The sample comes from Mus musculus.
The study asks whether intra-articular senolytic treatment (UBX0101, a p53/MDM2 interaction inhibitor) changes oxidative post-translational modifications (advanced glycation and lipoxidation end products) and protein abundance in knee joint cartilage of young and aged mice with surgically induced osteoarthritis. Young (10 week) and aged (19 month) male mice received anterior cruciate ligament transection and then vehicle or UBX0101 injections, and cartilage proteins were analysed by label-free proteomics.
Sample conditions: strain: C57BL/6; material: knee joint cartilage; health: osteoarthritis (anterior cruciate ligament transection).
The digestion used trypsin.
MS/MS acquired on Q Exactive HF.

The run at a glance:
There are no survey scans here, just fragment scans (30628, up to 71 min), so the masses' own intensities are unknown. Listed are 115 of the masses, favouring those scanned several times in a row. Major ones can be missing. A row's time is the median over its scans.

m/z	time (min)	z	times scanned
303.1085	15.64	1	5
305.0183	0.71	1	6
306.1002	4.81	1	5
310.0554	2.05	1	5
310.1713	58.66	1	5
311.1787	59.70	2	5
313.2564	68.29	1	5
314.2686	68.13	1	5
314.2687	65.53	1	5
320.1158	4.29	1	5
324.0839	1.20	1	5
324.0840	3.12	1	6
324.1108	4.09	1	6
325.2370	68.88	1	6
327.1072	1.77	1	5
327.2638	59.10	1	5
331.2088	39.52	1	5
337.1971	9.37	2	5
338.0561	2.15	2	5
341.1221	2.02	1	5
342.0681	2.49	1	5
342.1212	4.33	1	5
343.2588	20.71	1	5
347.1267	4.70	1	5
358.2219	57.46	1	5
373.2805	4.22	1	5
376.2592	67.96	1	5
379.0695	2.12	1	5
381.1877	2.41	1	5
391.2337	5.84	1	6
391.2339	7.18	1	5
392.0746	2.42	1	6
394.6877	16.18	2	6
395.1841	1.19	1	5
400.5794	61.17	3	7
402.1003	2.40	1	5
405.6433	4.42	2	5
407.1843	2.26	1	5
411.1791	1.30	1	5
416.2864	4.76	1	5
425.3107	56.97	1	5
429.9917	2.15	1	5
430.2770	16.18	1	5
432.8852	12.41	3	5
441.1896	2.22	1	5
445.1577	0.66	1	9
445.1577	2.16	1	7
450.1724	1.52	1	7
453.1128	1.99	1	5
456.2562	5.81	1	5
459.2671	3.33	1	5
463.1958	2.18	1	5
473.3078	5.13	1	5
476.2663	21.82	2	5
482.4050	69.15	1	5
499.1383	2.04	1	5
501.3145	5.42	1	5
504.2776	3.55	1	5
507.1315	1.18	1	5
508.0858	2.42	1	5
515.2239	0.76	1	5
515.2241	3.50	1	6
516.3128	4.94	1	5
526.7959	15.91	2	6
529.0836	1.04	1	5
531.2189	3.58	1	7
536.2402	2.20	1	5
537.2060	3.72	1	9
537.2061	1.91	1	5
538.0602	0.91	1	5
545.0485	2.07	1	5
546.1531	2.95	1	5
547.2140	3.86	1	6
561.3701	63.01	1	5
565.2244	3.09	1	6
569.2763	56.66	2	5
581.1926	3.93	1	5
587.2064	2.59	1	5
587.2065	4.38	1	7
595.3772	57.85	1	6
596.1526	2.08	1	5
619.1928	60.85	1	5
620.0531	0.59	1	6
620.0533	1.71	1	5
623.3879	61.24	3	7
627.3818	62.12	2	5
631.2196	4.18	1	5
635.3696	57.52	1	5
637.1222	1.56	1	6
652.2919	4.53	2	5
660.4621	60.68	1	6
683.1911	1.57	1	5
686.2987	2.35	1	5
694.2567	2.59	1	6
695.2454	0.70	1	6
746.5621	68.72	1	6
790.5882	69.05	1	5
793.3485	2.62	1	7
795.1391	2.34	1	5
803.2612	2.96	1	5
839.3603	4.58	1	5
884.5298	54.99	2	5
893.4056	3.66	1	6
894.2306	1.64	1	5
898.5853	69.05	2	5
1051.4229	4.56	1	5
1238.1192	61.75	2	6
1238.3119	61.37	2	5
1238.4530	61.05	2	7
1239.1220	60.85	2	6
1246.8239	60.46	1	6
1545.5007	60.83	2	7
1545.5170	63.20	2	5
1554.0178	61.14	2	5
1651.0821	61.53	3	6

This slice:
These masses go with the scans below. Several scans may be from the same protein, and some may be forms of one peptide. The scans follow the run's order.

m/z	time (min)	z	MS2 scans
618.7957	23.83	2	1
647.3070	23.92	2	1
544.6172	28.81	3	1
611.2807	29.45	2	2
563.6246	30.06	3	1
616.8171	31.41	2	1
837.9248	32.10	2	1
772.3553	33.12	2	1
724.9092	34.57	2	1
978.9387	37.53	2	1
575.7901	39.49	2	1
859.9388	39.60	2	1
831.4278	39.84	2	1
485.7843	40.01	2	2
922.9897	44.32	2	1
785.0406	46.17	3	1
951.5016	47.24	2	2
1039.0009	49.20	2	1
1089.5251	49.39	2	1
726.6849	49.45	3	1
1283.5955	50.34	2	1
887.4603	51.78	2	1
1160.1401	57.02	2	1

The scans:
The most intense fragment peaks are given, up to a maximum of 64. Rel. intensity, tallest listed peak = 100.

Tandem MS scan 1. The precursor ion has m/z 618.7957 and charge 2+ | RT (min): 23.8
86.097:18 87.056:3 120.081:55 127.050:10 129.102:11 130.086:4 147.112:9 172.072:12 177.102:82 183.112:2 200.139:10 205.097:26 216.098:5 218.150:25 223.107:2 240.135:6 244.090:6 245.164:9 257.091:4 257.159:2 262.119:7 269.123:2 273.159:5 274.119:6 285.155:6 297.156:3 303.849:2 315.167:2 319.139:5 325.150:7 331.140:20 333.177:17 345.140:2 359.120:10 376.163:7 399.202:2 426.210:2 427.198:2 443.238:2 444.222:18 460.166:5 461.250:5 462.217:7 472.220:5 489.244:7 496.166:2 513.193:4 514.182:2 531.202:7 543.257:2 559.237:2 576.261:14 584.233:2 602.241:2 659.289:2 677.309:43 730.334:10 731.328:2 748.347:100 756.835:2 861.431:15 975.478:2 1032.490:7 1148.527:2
Peak labels:
748.347	y_7
177.102	a_2
120.081	imm. F
677.309	y_6
205.097	b_2
218.150	y_2
86.097	imm. L/I
333.177	y_3
861.431	y_8
576.261	y_5
172.072	internal GN
129.102	y_1-H2O
200.139	y_2-H2O
730.334	y_7-H2O
359.120	internal NED
147.112	y_1
376.163	b_4
1032.490	y_10
462.217	y_4
262.119	b_3
489.244	b_5
285.155	internal GNI
461.250	a_5
472.220	b_5-NH3
319.139	internal FGN
216.098	internal TN
460.166	internal TNED
130.086	y_1-NH3
87.056	imm. N
731.328	y_7-NH3
975.478	y_9
543.257	b_6-NH3
345.140	internal TNE
315.167	y_3-H2O
559.237	y_5-NH3
Peptide candidates:
  GFGNIATNEDAK, 99%
Source protein: Fibrinogen beta chain (Fgb, Q8K0E8)

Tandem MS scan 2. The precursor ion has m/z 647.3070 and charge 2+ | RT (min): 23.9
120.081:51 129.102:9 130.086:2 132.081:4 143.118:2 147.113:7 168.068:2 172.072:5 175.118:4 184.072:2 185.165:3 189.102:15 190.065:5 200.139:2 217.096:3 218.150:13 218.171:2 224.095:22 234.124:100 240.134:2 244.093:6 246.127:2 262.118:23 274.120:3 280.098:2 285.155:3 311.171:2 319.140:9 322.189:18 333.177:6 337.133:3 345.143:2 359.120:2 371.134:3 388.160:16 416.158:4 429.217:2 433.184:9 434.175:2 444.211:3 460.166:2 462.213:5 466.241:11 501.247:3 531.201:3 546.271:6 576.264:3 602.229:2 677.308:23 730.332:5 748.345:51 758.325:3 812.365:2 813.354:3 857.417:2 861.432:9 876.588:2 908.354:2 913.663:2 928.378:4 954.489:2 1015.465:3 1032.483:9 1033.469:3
Against scan 1, the neutral mass is about 57.02 Da heavier. Shared peaks include that scan's y_2, y_3, y_4, y_5, y_6, y_7, y_8 and y_10. Moved by the same mass: that scan's b_2 to 262.118, b_3 to 319.140, b_4 to 433.184, b_5 to 546.271.
Peak labels:
234.124	a_2
748.345	y_7
120.081	imm. F
262.118	b_2
677.308	y_6
218.150	y_2
433.184	b_4
861.432	y_8
1032.483	y_10
129.102	y_1-H2O
319.140	b_3
147.113	y_1
546.271	b_5
333.177	y_3
244.093	internal NE
730.332	y_7-H2O
172.072	internal GN
462.213	y_4
416.158	b_4-NH3
576.264	y_5
444.211	y_4-H2O
285.155	internal GNI
1015.465	y_10-NH3
200.139	y_2-H2O
460.166	internal TNED
359.120	internal NED
130.086	y_1-NH3
Peptide candidates:
  [Carbamidomethyl]-GFGNIATNEDAK, 70%
Source protein: Fibrinogen beta chain (Fgb, Q8K0E8), if the peptide is right

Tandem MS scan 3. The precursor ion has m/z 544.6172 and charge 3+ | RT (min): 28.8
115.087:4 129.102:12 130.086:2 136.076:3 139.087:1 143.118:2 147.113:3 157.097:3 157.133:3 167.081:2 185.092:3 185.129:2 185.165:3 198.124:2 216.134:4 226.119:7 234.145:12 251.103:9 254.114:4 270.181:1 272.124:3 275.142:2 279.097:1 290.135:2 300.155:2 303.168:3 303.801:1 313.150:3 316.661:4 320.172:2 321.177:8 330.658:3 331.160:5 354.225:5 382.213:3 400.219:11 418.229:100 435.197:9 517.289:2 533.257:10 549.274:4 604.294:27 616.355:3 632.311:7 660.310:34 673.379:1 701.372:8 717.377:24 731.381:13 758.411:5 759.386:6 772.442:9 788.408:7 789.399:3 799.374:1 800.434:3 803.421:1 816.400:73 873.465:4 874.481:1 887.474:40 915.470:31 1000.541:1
Peak labels:
418.229	y_4
816.400	b_7
887.474	a_8
660.310	b_5
915.470	b_8
604.294	y_6
717.377	y_7
731.381	a_6
129.102	y_1-H2O
234.145	y_2
400.219	y_4-H2O
533.257	y_5
435.197	b_3
251.103	a_2
321.177	y_3
226.119	internal PQ
788.408	a_7
632.311	a_5
759.386	b_6
216.134	y_2-H2O
254.114	internal PSS-H2O
873.465	y_9
157.097	internal VG
330.658	b_5++
185.092	internal PS
157.133	internal IA-CO
136.076	imm. Y
272.124	internal PSS
147.113	y_1
303.168	y_3-H2O
167.081	internal PS-H2O
300.155	internal IAD
320.172	internal YR
198.124	internal PQ-CO
185.129	internal IA
130.086	y_1-NH3
279.097	b_2
799.374	b_7-NH3
270.181	internal GVI
Peptide candidates:
  DYRPQVGVIADPSSK, 99%
Source protein: Collagen alpha-1(XII) chain (Col12a1, Q60847)

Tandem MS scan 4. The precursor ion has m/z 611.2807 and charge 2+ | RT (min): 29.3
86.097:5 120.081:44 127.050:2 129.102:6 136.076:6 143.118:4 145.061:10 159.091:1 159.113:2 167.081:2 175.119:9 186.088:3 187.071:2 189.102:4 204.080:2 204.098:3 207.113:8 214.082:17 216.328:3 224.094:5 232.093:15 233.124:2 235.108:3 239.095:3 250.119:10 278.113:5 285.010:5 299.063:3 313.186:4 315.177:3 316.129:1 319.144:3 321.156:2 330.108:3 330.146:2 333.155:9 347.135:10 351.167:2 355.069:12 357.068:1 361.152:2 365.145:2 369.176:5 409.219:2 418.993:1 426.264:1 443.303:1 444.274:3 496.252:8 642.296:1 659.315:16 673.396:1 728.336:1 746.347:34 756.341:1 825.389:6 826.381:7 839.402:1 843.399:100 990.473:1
Peak labels:
843.399	y_7
120.081	imm. F
746.347	y_6
214.082	b_3-H2O
659.315	y_5
232.093	b_3
145.061	b_2
175.119	y_1
207.113	internal SF-CO
496.252	y_4
826.381	y_7-NH3
825.389	y_7-H2O
136.076	imm. Y
204.098	a_3
235.108	internal SF
321.156	y_2-NH3
409.219	y_3
361.152	b_4-H2O
127.050	b_2-H2O
990.473	y_8
728.336	y_6-H2O
Peptide candidates:
  SGSFPSYSAYR, 99%
Source protein: Collagen alpha-1(XII) chain (Col12a1, Q60847)

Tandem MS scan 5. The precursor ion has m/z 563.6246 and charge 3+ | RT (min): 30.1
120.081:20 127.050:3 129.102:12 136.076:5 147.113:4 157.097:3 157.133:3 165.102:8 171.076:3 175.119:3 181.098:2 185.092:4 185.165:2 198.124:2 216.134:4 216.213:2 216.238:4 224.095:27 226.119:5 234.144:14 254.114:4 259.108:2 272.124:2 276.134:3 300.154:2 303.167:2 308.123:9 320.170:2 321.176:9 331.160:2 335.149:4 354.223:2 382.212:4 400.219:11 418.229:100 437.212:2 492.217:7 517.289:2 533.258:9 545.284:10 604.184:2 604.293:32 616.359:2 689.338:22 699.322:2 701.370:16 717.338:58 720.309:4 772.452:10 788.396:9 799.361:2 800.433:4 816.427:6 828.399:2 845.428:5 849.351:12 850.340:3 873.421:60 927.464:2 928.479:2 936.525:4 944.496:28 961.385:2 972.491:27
Against scan 3, the neutral mass is about 57.02 Da heavier. The peaks in common include that scan's y_1, y_2, y_3, y_4, y_5 and y_6. Moved by the same mass: scan 3's b_3 to 492.217, b_7 to 873.421, b_8 to 972.491.
Peak labels:
418.229	y_4
873.421	b_7
604.293	y_6
944.496	a_8
972.491	b_8
234.144	y_2
129.102	y_1-H2O
400.219	y_4-H2O
545.284	internal YRPQ
533.258	y_5
321.176	y_3
308.123	a_2
492.217	b_3
226.119	internal PQ
845.428	a_7
136.076	imm. Y
254.114	internal PSS-H2O
147.113	y_1
185.092	internal PS
216.134	y_2-H2O
157.097	internal VG
437.212	b_7++
320.170	internal YR
303.167	y_3-H2O
272.124	internal PSS
198.124	internal PQ-CO
699.322	b_5-H2O
300.154	internal IAD
Peptide candidates:
  [Carbamidomethyl]-DYRPQVGVIADPSSK, 75%
Source protein: Collagen alpha-1(XII) chain (Col12a1, Q60847), if the peptide is right

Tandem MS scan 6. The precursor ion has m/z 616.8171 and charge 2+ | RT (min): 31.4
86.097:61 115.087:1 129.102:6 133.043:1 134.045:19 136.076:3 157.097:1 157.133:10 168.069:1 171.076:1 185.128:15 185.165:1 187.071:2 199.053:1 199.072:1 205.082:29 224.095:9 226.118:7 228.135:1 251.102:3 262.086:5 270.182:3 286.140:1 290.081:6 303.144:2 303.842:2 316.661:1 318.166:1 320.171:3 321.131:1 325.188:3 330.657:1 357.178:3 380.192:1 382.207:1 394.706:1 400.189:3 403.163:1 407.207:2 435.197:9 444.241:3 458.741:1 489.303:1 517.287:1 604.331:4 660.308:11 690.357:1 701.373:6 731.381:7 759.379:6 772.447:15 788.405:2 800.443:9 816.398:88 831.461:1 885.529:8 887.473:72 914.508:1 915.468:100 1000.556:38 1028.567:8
Against scan 3, the neutral mass is about 399.21 Da lighter. The peaks in common include that scan's b_3, b_5, b_5++, b_6, b_7 and b_8. Shifted by that mass: that scan's y_5 to 134.045 (y_1 here), y_6 to 205.082 (y_2 here), y_7 to 318.166 (y_3 here).
Peak labels:
915.468	b_8
816.398	b_7
887.473	a_8
86.097	imm. L/I
205.082	y_2
134.045	y_1
185.128	internal IA
660.308	b_5
157.133	internal IA-CO
435.197	b_3
731.381	a_6
226.118	internal PQ
759.379	b_6
129.102	internal VG-CO
325.188	internal PQV
320.171	internal YR
251.102	a_2
136.076	imm. Y
400.189	b_7-NH3++
270.182	internal GVI
187.071	y_2-H2O
788.405	a_7
407.207	a_3
382.207	internal PQVG
380.192	b_6++
157.097	internal VG
318.166	y_3
330.657	b_5++
228.135	internal QV
Peptide candidates:
  DYRPQVGVIAD, 99%
Source protein: Collagen alpha-1(XII) chain (Col12a1, Q60847)

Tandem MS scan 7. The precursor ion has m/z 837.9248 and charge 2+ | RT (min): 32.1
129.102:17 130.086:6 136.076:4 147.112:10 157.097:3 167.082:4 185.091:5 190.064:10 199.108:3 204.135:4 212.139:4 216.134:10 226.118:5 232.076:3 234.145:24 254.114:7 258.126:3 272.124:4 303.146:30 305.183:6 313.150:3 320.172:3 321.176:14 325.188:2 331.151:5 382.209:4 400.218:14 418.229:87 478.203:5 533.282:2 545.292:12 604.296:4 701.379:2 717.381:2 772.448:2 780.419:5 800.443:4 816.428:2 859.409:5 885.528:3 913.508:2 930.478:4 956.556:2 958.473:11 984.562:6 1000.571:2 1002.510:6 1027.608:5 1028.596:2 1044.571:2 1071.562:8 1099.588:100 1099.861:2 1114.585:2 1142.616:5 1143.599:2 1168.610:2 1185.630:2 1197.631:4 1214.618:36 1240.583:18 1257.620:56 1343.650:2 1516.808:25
Against scan 3, the neutral mass is about 43.01 Da heavier. The peaks in common include that scan's y_1, y_2, y_3, y_4, y_6 and y_7. Shifted by that mass: that scan's b_3 to 478.203, b_7 to 859.409, b_8 to 958.473.
Peak labels:
418.229	y_4
1257.620	b_11
1516.808	y_14
234.145	y_2
1240.583	b_11-NH3
129.102	y_1-H2O
321.176	y_3
400.218	y_4-H2O
958.473	b_8
147.112	y_1
216.134	y_2-H2O
1071.562	b_9
254.114	internal PSS-H2O
130.086	y_1-NH3
478.203	b_3
859.409	b_7
226.118	internal PQ
185.091	internal PS
167.082	internal PS-H2O
382.209	internal PQVG
272.124	internal PSS
604.296	y_6
930.478	a_8
136.076	imm. Y
320.172	internal YR
157.097	internal VG
717.381	y_7
325.188	internal PQV
Peptide candidates:
  [Carbamyl]-DYRPQVGVIADPSSK, 80%
Source protein: Collagen alpha-1(XII) chain (Col12a1, Q60847), if the peptide is right

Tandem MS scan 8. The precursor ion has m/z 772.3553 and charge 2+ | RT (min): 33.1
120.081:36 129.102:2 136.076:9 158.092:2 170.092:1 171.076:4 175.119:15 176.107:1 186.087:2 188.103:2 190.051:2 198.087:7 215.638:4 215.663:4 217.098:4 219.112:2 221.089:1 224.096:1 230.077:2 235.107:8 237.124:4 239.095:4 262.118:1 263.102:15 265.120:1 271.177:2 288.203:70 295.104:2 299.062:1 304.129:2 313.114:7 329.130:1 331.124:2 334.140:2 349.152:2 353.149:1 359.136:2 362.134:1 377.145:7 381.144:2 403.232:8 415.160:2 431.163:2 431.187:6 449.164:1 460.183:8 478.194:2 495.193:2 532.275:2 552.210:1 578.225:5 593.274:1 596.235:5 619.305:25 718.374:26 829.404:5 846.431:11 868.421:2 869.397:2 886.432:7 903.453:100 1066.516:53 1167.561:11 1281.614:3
Peak labels:
903.453	y_8
288.203	y_2
1066.516	y_9
120.081	imm. F
718.374	y_6
619.305	y_5
263.102	b_2
175.119	y_1
846.431	y_7
1167.561	y_10
136.076	imm. Y
460.183	b_4-H2O
403.232	y_3
235.107	a_2
886.432	y_8-NH3
377.145	b_3
313.114	internal DNT-H2O
829.404	y_7-NH3
237.124	internal TY-CO
1281.614	y_11
478.194	b_4
230.077	internal DN
331.124	internal DNT
186.087	internal GQ
271.177	y_2-NH3
532.275	y_4
349.152	a_3
359.136	b_3-H2O
158.092	y_1-NH3
265.120	internal TY
Peptide candidates:
  FDNTYGQVSEDLR, 99%
Source protein: Fibrinogen alpha chain (Fga, E9PV24)

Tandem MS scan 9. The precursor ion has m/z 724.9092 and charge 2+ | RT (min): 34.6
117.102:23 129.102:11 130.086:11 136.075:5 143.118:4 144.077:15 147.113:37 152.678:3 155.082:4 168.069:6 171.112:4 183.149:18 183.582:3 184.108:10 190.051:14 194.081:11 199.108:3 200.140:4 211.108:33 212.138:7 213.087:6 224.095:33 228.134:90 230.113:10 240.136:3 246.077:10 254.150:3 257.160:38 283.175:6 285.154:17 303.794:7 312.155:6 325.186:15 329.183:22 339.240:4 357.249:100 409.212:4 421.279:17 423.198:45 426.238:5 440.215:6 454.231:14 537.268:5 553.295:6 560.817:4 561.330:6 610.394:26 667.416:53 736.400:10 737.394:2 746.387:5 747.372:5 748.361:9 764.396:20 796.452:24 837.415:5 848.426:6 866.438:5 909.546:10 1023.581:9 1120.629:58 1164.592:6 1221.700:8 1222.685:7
Peak labels:
357.249	y_3
228.134	b_2
1120.629	y_11
667.416	y_7
147.113	y_1
211.108	b_2-NH3
610.394	y_6
796.452	y_8
329.183	b_3
764.396	b_7-H2O
325.186	internal PNL
454.231	internal PNLE
129.102	y_1-H2O
130.086	y_1-NH3
230.113	internal QT
909.546	y_9
1023.581	y_10
1221.700	y_12
312.155	b_3-NH3
426.238	b_4
409.212	b_4-NH3
560.817	y_11++
200.140	a_2
171.112	internal TP-CO
155.082	internal GP
339.240	y_3-H2O
199.108	internal TP
254.150	internal PGV
Peptide candidates:
  VQTPNLEGPGVPIK, 99%
Source protein: Collagen alpha-1(XII) chain (Col12a1, Q60847)

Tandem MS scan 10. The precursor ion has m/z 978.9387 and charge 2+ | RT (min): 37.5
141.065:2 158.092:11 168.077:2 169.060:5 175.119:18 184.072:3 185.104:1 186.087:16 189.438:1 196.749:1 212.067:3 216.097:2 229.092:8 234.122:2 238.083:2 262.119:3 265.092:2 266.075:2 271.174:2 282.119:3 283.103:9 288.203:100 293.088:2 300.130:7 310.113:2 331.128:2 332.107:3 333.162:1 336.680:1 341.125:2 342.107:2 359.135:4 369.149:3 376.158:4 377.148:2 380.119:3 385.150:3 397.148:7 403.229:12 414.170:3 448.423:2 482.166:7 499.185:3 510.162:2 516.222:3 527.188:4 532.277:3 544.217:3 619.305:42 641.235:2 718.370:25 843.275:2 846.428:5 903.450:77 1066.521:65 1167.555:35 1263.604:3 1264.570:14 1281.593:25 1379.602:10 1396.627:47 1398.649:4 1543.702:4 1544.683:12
Against scan 8, this peptide measures about 413.17 Da heavier. Recurring here: scan 8's y_4, y_5, y_6, y_7, y_8, y_9, y_10 and y_11.
Peak labels:
288.203	y_2
903.450	y_8
1066.521	y_9
1396.627	y_12
619.305	y_5
1167.555	y_10
1281.593	y_11
718.370	y_6
175.119	y_1
186.087	b_2
1264.570	y_11-NH3
403.229	y_3
158.092	a_2
1379.602	y_12-NH3
283.103	b_3-NH3
229.092	internal NN
397.148	b_4-NH3
300.130	b_3
169.060	b_2-NH3
846.428	y_7
1543.702	y_13
376.158	internal NNF
544.217	b_5-NH3
1263.604	y_11-H2O
414.170	b_4
282.119	b_3-H2O
262.119	internal NF
332.107	internal SED
532.277	y_4
271.174	y_2-NH3
168.077	b_2-H2O
216.097	internal NT
234.122	internal NF-CO
377.148	internal NFD
Peptide candidates:
  NANNFDNTYGQVSEDLR, 99%
Source protein: Fibrinogen alpha chain (Fga, E9PV24)

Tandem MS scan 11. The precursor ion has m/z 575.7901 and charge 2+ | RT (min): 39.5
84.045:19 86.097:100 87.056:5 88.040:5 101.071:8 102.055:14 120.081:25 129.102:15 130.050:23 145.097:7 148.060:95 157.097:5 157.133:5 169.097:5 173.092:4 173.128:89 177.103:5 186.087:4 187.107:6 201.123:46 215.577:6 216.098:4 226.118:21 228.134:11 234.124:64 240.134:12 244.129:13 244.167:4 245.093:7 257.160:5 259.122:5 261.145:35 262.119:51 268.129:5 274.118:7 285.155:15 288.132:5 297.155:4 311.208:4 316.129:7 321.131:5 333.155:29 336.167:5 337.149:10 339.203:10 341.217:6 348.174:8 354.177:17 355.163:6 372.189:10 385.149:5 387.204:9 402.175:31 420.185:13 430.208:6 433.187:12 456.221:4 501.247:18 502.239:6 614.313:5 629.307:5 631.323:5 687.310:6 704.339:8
Peak labels:
86.097	imm. L/I
148.060	y_1
173.128	internal SL-CO
234.124	a_2
262.119	b_2
201.123	internal SL
261.145	y_2
402.175	b_4-H2O
333.155	b_3
120.081	imm. F
130.050	y_1-H2O
226.118	internal GVS-H2O
84.045	imm. E-H2O
501.247	b_5-H2O
129.102	internal GV-CO
285.155	internal VQG
102.055	imm. E
244.129	internal GVS
420.185	b_4
228.134	internal VQ
372.189	internal SVQG
348.174	y_3
704.339	b_7
101.071	imm. Q
245.093	b_2-NH3
316.129	b_3-NH3
687.310	b_7-NH3
187.107	internal SV
157.097	internal GV
87.056	a_1
614.313	y_6-H2O
169.097	internal SV-H2O
629.307	b_6-H2O
186.087	internal QG
Peptide candidates:
  NFASVQGVSLE, 99%
Source protein: Collagen alpha-1(XII) chain (Col12a1, Q60847)

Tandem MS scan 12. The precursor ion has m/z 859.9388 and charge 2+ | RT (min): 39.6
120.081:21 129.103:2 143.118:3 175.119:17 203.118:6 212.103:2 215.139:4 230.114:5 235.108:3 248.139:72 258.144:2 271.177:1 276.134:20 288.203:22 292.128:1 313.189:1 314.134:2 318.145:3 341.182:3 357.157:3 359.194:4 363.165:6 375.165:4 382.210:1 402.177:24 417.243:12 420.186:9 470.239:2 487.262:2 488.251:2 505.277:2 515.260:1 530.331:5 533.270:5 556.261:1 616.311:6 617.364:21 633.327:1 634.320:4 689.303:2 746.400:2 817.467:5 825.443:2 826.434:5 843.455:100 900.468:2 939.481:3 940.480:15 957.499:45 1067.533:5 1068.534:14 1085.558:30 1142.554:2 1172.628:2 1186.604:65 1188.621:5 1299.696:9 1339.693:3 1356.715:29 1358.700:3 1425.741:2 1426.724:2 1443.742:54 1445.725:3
Peak labels:
843.455	y_7
248.139	a_2
1186.604	y_10
1443.742	y_13
957.499	y_8
1085.558	y_9
1356.715	y_12
402.177	b_4-H2O
288.203	y_2
120.081	imm. F
617.364	y_5
276.134	b_2
175.119	y_1
940.480	y_8-NH3
1068.534	y_9-NH3
417.243	y_3
420.186	b_4
1299.696	y_11
616.311	b_6-H2O
363.165	b_3
530.331	y_4
826.434	y_7-NH3
1067.533	y_9-H2O
533.270	b_5
230.114	internal TQ
634.320	b_6
359.194	internal SGLT
215.139	internal LT
235.108	internal FS
1339.693	y_12-NH3
939.481	y_8-H2O
1426.724	y_13-NH3
505.277	a_5
1425.741	y_13-H2O
746.400	y_6
258.144	internal SGL
314.134	internal PES
825.443	y_7-H2O
212.103	internal NP
556.261	internal PESIE
271.177	y_2-NH3
292.128	internal FSG
515.260	b_5-H2O
Peptide candidates:
  [Carbamidomethyl]-AFSGLTQNPESIELR, 65%
Source protein: Thrombospondin-4 (Thbs4, Q9Z1T2), if the peptide is right

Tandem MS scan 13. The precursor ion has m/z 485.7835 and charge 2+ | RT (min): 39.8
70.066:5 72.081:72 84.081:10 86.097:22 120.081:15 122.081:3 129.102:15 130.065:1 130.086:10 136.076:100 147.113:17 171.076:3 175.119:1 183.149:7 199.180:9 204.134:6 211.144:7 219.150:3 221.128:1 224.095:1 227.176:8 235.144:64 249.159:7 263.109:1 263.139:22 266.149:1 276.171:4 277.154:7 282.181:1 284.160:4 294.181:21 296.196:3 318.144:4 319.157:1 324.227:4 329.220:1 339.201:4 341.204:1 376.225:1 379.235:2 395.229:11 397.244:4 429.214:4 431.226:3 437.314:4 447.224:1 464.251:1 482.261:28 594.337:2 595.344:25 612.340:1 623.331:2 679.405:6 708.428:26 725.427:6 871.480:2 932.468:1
Peak labels:
136.076	imm. Y
72.081	imm. V
235.144	a_2
482.261	y_4
708.428	y_6
595.344	y_5
86.097	imm. L/I
263.139	b_2
294.181	y_2
147.113	y_1
120.081	imm. F
129.102	y_1-H2O
395.229	y_3
130.086	y_1-NH3
84.081	imm. K-NH3
199.180	internal LI-CO
227.176	internal LI
277.154	y_2-NH3
276.171	y_2-H2O
376.225	b_3
464.251	y_4-H2O
Peptide candidates:
  VYLISTFK, 99%
Source protein: Thrombospondin-4 (Thbs4, Q9Z1T2)

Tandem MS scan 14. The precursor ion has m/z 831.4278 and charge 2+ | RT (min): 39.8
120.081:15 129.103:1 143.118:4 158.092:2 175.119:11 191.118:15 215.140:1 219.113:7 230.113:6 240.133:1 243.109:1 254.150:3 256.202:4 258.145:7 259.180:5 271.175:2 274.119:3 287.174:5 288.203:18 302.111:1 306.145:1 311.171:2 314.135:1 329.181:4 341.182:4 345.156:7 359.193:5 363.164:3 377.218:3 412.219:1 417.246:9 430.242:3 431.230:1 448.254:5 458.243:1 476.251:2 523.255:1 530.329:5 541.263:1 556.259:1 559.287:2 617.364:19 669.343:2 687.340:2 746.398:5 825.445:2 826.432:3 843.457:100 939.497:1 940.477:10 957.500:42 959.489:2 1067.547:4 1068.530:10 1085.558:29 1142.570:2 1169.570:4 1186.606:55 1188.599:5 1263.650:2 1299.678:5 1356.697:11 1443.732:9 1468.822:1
Peak labels:
843.457	y_7
1186.606	y_10
957.500	y_8
1085.558	y_9
617.364	y_5
288.203	y_2
191.118	a_2
120.081	imm. F
175.119	y_1
940.477	y_8-NH3
1068.530	y_9-NH3
1443.732	y_13
417.246	y_3
219.113	b_2
345.156	b_4-H2O
258.145	internal SGL
230.113	internal TQ
746.398	y_6
1299.678	y_11
359.193	internal SGLT
530.329	y_4
448.254	a_5
1067.547	y_9-H2O
1169.570	y_10-NH3
826.432	y_7-NH3
363.164	b_4
825.445	y_7-H2O
559.287	b_6-H2O
687.340	b_7-H2O
271.175	y_2-NH3
476.251	b_5
669.343	internal PESIEL
158.092	y_1-NH3
939.497	y_8-H2O
556.259	internal PESIE
240.133	internal SGL-H2O
314.135	internal PES
243.109	internal QN
306.145	b_3
458.243	b_5-H2O
215.140	internal LT
Peptide candidates:
  AFSGLTQNPESIELR, 99%
Source protein: Thrombospondin-4 (Thbs4, Q9Z1T2)

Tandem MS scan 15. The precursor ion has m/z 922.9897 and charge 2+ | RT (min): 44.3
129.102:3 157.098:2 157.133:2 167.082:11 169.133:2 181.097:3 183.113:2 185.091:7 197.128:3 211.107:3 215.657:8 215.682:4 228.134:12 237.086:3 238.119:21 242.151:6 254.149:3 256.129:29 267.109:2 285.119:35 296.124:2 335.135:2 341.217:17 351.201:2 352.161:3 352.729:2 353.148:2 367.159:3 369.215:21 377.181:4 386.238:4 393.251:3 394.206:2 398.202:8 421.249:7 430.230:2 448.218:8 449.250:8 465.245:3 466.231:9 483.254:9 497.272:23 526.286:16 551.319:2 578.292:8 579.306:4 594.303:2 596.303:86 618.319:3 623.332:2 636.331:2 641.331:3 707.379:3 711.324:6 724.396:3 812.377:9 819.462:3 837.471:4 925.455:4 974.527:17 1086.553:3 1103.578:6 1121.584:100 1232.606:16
Peak labels:
1121.584	y_10
596.303	y_5
285.119	y_2
256.129	internal PSA
497.272	internal PSALQ
369.215	internal PSAL
238.119	internal PSA-H2O
526.286	internal PVLTD
1232.606	y_11-NH3
228.134	b_2
167.082	internal PS-H2O
483.254	b_5
812.377	y_7
466.231	b_5-NH3
398.202	y_3
449.250	internal PTLH
578.292	y_5-H2O
185.091	internal PS
242.151	internal LQ
711.324	y_6
1103.578	y_10-H2O
925.455	y_8
579.306	b_6-NH3
211.107	b_2-NH3
197.128	internal PV
465.245	b_5-H2O
724.396	b_7
267.109	y_2-H2O
169.133	internal PV-CO
394.206	b_4-H2O
157.098	internal PS-CO
Peptide candidates:
  LNPSALQPVLTDPTLHE, 99%
Source protein: Thrombospondin-4 (Thbs4, Q9Z1T2)

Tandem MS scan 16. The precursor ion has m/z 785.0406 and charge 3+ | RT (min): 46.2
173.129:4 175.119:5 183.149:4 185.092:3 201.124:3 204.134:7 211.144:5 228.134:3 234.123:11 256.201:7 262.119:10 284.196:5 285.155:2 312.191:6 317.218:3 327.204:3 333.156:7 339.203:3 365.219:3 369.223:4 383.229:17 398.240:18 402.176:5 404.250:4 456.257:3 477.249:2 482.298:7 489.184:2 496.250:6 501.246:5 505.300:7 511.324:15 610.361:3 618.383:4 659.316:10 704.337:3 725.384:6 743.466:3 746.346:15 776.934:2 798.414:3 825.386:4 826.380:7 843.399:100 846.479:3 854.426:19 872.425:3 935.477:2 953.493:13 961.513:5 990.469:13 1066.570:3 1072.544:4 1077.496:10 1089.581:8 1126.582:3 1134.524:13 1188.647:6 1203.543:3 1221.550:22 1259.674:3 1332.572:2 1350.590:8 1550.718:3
Relative to scan 4, this peptide measures about 1131.55 Da heavier. The peaks in common include scan 4's y_1, y_4, y_5, y_6, y_7 and y_8.
Peak labels:
843.399	y_7
1221.550	y_11
746.346	y_6
990.469	y_8
1134.524	y_10
234.123	a_2
262.119	b_2
659.316	y_5
1077.496	y_9
1350.590	y_12
333.156	b_3
826.380	y_7-NH3
496.250	y_4
175.119	y_1
501.246	b_5-H2O
402.176	b_4-H2O
173.129	internal SL-CO
825.386	y_15++
1550.718	y_14
201.124	internal SL
872.425	b_9-H2O
1203.543	y_11-H2O
228.134	internal VQ
704.337	b_7
185.092	internal PS
285.155	internal VQG
1332.572	y_12-H2O
Peptide candidates:
  NFASVQGVSLESGSFPSYSAYR, 99%
Source protein: Collagen alpha-1(XII) chain (Col12a1, Q60847)
Probably mixed in: DTLTSRPAQGVITTLENVSPPR (3+), giving y_3 369.223, y_4 456.257, y_7 798.414, b_11 1126.582

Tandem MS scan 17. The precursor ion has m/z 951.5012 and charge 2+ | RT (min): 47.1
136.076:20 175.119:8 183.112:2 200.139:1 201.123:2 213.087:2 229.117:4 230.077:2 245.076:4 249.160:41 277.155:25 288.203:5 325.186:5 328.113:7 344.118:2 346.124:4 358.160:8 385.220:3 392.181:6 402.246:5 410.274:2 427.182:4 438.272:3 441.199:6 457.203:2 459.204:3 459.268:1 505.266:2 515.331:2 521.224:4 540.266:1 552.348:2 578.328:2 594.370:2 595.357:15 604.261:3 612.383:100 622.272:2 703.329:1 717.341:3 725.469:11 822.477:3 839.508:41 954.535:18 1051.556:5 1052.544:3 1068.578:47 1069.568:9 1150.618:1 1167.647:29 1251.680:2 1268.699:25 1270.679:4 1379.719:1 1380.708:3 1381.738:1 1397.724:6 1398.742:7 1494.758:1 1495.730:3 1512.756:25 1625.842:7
Peak labels:
612.383	y_5
1068.578	y_9
839.508	y_7
249.160	a_2
1167.647	y_10
1512.756	y_13
1268.699	y_11
277.155	b_2
136.076	imm. Y
954.535	y_8
595.357	y_5-NH3
725.469	y_6
175.119	y_1
358.160	internal IDE
328.113	internal DET-H2O
1625.842	y_14
392.181	internal YID
1051.556	y_9-NH3
402.246	y_3
325.186	internal NIP
288.203	y_2
229.117	internal ID
346.124	internal DET
521.224	internal YIDE
245.076	internal DE
438.272	internal NIPL
1495.730	y_13-NH3
822.477	y_7-NH3
385.220	y_3-NH3
1380.708	y_12-NH3
717.341	b_6-H2O
505.266	b_4
1251.680	y_11-NH3
457.203	internal NDNI
344.118	internal NDN
515.331	y_4
183.112	internal TV-H2O
201.123	internal TV
230.077	internal ND
1150.618	y_10-NH3
1379.719	y_12-H2O
1494.758	y_13-H2O
Peptide candidates:
  LYIDETVNDNIPLNLR, 99%
Source protein: Fibrinogen beta chain (Fgb, Q8K0E8)

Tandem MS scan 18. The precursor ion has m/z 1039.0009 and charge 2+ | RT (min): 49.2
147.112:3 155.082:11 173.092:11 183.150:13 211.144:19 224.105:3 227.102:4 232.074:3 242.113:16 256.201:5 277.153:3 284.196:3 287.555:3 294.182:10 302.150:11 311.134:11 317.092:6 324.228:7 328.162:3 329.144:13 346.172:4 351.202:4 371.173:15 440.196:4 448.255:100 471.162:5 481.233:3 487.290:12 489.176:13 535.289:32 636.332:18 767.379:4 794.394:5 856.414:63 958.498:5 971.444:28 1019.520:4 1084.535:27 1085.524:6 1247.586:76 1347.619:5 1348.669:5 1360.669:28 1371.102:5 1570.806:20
Peak labels:
448.255	y_4
1247.586	y_11
856.414	y_8
535.289	y_5
1360.669	y_12
971.444	y_9
1084.535	y_10
1570.806	y_14
211.144	internal PL
636.332	y_6
242.113	b_3-H2O
371.173	internal C[Carbamidomethyl]PL
329.144	b_4-H2O
183.150	internal PL-CO
489.176	b_5-H2O
487.290	internal PLIY
302.150	internal PGF
155.082	b_2-H2O
173.092	b_2
294.182	y_2
324.228	internal PLI
351.202	y_3
147.112	y_1
277.153	y_2-NH3
Peptide candidates:
  ATSSC[Carbamidomethyl]PLIYLDGYTSPGFK, 99%
Source protein: Collagen alpha-1(XII) chain (Col12a1, Q60847)

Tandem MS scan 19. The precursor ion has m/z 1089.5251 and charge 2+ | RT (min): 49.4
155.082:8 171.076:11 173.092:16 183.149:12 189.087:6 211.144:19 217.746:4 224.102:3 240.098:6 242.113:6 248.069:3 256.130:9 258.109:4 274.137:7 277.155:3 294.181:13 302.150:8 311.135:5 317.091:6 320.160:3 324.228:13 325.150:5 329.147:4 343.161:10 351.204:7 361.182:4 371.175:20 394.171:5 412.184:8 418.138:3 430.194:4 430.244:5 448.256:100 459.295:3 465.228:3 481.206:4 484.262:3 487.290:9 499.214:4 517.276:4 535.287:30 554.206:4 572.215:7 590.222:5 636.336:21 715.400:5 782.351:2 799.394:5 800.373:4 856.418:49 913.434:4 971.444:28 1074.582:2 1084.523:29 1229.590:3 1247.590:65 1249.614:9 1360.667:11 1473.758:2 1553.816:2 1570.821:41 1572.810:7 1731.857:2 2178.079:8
Compared with scan 18, the neutral mass is about 101.05 Da heavier. Recurring here: scan 18's y_5, y_6, y_8, y_9, y_10, y_11, y_12 and y_14. Moved by the same mass: that scan's b_2 to 274.137 (b_3 here).
Peak labels:
448.256	y_4
1247.590	y_11
856.418	y_8
1570.821	y_14
535.287	y_5
1084.523	y_10
971.444	y_9
636.336	y_6
371.175	internal C[Carbamidomethyl]PL
211.144	internal PL
173.092	b_2
324.228	internal PLI
294.181	y_2
183.149	internal PL-CO
171.076	internal TS-H2O
1360.667	y_12
343.161	b_4-H2O
487.290	internal PLIY
256.130	b_3-H2O
302.150	internal PGF
155.082	b_2-H2O
351.204	y_3
274.137	b_3
242.113	internal SPG
189.087	internal TS
715.400	internal PLIYLD
799.394	y_7
590.222	b_6-H2O
430.244	y_4-H2O
517.276	y_5-H2O
430.194	b_5-H2O
800.373	b_8-H2O
913.434	b_9-H2O
277.155	y_2-NH3
1229.590	y_11-H2O
248.069	internal SC[Carbamidomethyl]
224.102	internal SPG-H2O
1473.758	y_13
Peptide candidates:
  TATSSC[Carbamidomethyl]PLIYLDGYTSPGFK, 99%
Source protein: Collagen alpha-1(XII) chain (Col12a1, Q60847)

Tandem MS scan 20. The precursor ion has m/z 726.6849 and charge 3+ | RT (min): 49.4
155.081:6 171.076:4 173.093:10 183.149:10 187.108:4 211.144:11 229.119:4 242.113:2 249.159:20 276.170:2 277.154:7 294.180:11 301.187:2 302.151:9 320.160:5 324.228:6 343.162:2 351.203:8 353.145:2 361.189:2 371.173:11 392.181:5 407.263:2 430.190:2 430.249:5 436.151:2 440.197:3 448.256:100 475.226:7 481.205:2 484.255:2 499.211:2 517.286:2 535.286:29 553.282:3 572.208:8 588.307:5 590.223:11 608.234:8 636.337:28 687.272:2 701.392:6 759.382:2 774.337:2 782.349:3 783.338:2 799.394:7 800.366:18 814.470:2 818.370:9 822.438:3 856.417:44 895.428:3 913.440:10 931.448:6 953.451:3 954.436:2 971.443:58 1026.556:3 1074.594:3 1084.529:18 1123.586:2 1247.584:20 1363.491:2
Same neutral mass as scan 19, at another charge and at about the same time. Shared peaks include scan 19's y_4, y_5, y_6, y_7, y_8, y_9, y_10 and y_11.
Peak labels:
448.256	y_4
971.443	y_9
856.417	y_8
535.286	y_5
636.337	y_6
1247.584	y_11
800.366	b_8-H2O
1084.529	y_10
294.180	y_2
371.173	internal C[Carbamidomethyl]PL
590.223	b_6-H2O
211.144	internal PL
183.149	internal PL-CO
913.440	b_9-H2O
173.093	b_2
302.151	internal PGF
818.370	b_8
608.234	b_6
351.203	y_3
277.154	y_2-NH3
799.394	y_7
931.448	b_9
155.081	b_2-H2O
324.228	internal PLI
392.181	internal YLD
229.119	internal LD
687.272	b_7-H2O
242.113	internal SPG
430.190	b_5-H2O
484.255	internal C[Carbamidomethyl]PLI
343.162	b_4-H2O
276.170	y_2-H2O
436.151	internal TSSC[Carbamidomethyl]
Peptide candidates:
  TATSSC[Carbamidomethyl]PLIYLDGYTSPGFK, 99%
Source protein: Collagen alpha-1(XII) chain (Col12a1, Q60847)

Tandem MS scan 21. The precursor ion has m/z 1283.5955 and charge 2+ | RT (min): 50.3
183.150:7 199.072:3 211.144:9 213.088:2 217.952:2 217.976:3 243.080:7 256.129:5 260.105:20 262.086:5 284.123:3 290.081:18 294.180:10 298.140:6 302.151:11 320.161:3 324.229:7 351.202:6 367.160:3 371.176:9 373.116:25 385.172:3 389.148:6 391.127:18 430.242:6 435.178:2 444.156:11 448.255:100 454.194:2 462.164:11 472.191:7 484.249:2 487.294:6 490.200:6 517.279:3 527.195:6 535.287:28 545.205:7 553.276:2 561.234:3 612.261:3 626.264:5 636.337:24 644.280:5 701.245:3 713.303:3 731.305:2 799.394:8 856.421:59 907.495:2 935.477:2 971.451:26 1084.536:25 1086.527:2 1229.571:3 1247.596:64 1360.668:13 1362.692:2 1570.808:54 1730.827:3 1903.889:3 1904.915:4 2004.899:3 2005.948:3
Relative to scan 19, the neutral mass is about 388.14 Da heavier. Shared peaks include scan 19's y_6, y_7, y_8, y_9, y_10, y_11, y_12 and y_14. Moved by the same mass: scan 19's b_2 to 561.234 (b_5 here).
Peak labels:
448.255	y_4
1247.596	y_11
856.421	y_8
1570.808	y_14
535.287	y_5
971.451	y_9
1084.536	y_10
373.116	internal C[Carbamidomethyl]ET-H2O
636.337	y_6
260.105	b_2
391.127	internal C[Carbamidomethyl]ET
290.081	internal C[Carbamidomethyl]E
1360.668	y_12
302.151	internal PGF
462.164	internal C[Carbamidomethyl]ETA
294.180	y_2
211.144	internal PL
371.176	internal C[Carbamidomethyl]PL
799.394	y_7
324.229	internal PLI
472.191	b_4-H2O
183.150	internal PL-CO
351.202	y_3
490.200	b_4
430.242	y_4-H2O
389.148	b_3
487.294	internal PLIY
262.086	internal C[Carbamidomethyl]E-CO
644.280	b_6-H2O
1904.915	y_17
1730.827	y_15
561.234	b_5
2005.948	y_18
1229.571	y_11-H2O
517.279	y_5-H2O
731.305	b_7-H2O
Peptide candidates:
  VC[Carbamidomethyl]ETATSSC[Carbamidomethyl]PLIYLDGYTSPGFK, 99%
Source protein: Collagen alpha-1(XII) chain (Col12a1, Q60847)

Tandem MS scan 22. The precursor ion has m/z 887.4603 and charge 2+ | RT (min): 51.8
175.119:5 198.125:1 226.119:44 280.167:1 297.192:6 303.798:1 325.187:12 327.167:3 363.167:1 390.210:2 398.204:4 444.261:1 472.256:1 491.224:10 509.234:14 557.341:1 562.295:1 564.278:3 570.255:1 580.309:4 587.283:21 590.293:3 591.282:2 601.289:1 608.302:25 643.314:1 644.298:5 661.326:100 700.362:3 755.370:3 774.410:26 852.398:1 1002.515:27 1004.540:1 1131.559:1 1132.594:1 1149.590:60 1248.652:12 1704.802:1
Peak labels:
661.326	y_6
1149.590	y_10
226.119	internal PQ
1002.515	y_9
774.410	y_7
608.302	b_6-NH3
587.283	internal PQVFD
509.234	b_5-NH3
325.187	internal PQV
1248.652	y_11
644.298	y_6-NH3
175.119	y_1
398.204	b_4
755.370	b_7-NH3
700.362	internal PQVFDL
327.167	internal TPQ
564.278	y_5
390.210	y_3
643.314	y_6-H2O
472.256	internal PQVF
198.125	internal PQ-CO
Peptide candidates:
  QATPQVFDLLPSSSQR, 99%
Source protein: Thrombospondin-4 (Thbs4, Q9Z1T2)

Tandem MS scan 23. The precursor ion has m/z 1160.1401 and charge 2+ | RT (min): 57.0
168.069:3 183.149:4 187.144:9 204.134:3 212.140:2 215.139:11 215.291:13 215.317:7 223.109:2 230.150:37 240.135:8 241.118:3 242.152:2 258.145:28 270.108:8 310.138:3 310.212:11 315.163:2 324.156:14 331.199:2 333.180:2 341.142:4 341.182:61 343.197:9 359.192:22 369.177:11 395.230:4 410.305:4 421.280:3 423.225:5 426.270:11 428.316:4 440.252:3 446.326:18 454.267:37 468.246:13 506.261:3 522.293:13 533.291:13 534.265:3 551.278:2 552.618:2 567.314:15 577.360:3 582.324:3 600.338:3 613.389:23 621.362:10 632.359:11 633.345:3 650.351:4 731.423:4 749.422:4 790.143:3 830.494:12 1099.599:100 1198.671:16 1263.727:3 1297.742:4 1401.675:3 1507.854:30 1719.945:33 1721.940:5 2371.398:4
Peak labels:
1099.599	y_11
341.182	b_3-H2O
454.267	b_4-H2O
230.150	a_2
1719.945	y_17
1507.854	y_15
258.145	b_2
359.192	b_3
1198.671	y_12
567.314	internal PGDVVV
522.293	internal PDPIV
533.291	y_5
468.246	internal PGDVV
830.494	y_8
215.139	internal LT
369.177	internal VPGD
632.359	y_6
310.212	internal PIV
621.362	internal PDPIVV
187.144	internal LT-CO
343.197	internal TIQ
240.135	b_2-H2O
270.108	internal PGD
423.225	internal PDPI
1297.742	y_13
731.423	y_7
341.142	internal QPD
204.134	y_2
310.138	internal PDP
440.252	internal TIQP
582.324	b_5-H2O
600.338	b_5
333.180	y_3
331.199	a_3
315.163	y_3-H2O
242.152	internal IQ
Peptide candidates:
  [Carbamidomethyl]-SLTIQPDPIVVPGDVVVSLEGK, 75%
Source protein: Ganglioside GM2 activator (Gm2a, Q60648), if the peptide is right

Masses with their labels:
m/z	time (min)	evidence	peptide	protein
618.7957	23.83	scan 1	GFGNIATNEDAK	Fgb
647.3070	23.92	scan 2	[Carbamidomethyl]-GFGNIATNEDAK (uncertain)	Fgb, if the peptide is right
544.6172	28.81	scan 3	DYRPQVGVIADPSSK	Col12a1
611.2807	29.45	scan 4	SGSFPSYSAYR	Col12a1
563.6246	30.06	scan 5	[Carbamidomethyl]-DYRPQVGVIADPSSK (uncertain)	Col12a1, if the peptide is right
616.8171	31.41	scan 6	DYRPQVGVIAD	Col12a1
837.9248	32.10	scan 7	[Carbamyl]-DYRPQVGVIADPSSK (uncertain)	Col12a1, if the peptide is right
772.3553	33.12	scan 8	FDNTYGQVSEDLR	Fga
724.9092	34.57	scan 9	VQTPNLEGPGVPIK	Col12a1
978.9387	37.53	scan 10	NANNFDNTYGQVSEDLR	Fga
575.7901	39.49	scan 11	NFASVQGVSLE	Col12a1
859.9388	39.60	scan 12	[Carbamidomethyl]-AFSGLTQNPESIELR (uncertain)	Thbs4, if the peptide is right
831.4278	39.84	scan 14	AFSGLTQNPESIELR	Thbs4
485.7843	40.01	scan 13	VYLISTFK	Thbs4
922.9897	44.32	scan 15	LNPSALQPVLTDPTLHE	Thbs4
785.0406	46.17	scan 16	NFASVQGVSLESGSFPSYSAYR	Col12a1
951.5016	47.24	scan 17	LYIDETVNDNIPLNLR	Fgb
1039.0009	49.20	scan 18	ATSSC[Carbamidomethyl]PLIYLDGYTSPGFK	Col12a1
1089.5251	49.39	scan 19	TATSSC[Carbamidomethyl]PLIYLDGYTSPGFK	Col12a1
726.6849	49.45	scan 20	TATSSC[Carbamidomethyl]PLIYLDGYTSPGFK	Col12a1
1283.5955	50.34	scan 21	VC[Carbamidomethyl]ETATSSC[Carbamidomethyl]PLIYLDGYTSPGFK	Col12a1
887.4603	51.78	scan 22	QATPQVFDLLPSSSQR	Thbs4
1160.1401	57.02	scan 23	[Carbamidomethyl]-SLTIQPDPIVVPGDVVVSLEGK (uncertain)	Gm2a, if the peptide is right

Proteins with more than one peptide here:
- Scans 1 and 17: 2 peptides of Fibrinogen beta chain (Fgb, Q8K0E8). These scans cover residues 171-186 and 292-303 of its 481 residues. Scan 2 may belong here too.
- Scans 3, 4, 6, 9, 11, 16, 18, 19, 20 and 21: 9 peptides of Collagen alpha-1(XII) chain (Col12a1, Q60847). These scans cover residues 2276-2289, 2502-2524, 2535-2556 and 2605-2619 of its 3120 residues. Scans 5 and 7 may belong here too.
- Scans 8 and 10: 2 peptides of Fibrinogen alpha chain (Fga, E9PV24). These scans cover residues 120-136 of its 789 residues.
- Scans 13, 14, 15 and 22: 4 peptides of Thrombospondin-4 (Thbs4, Q9Z1T2). These scans cover residues 27-67 and 161-175 of its 963 residues. Scan 12 may belong here too.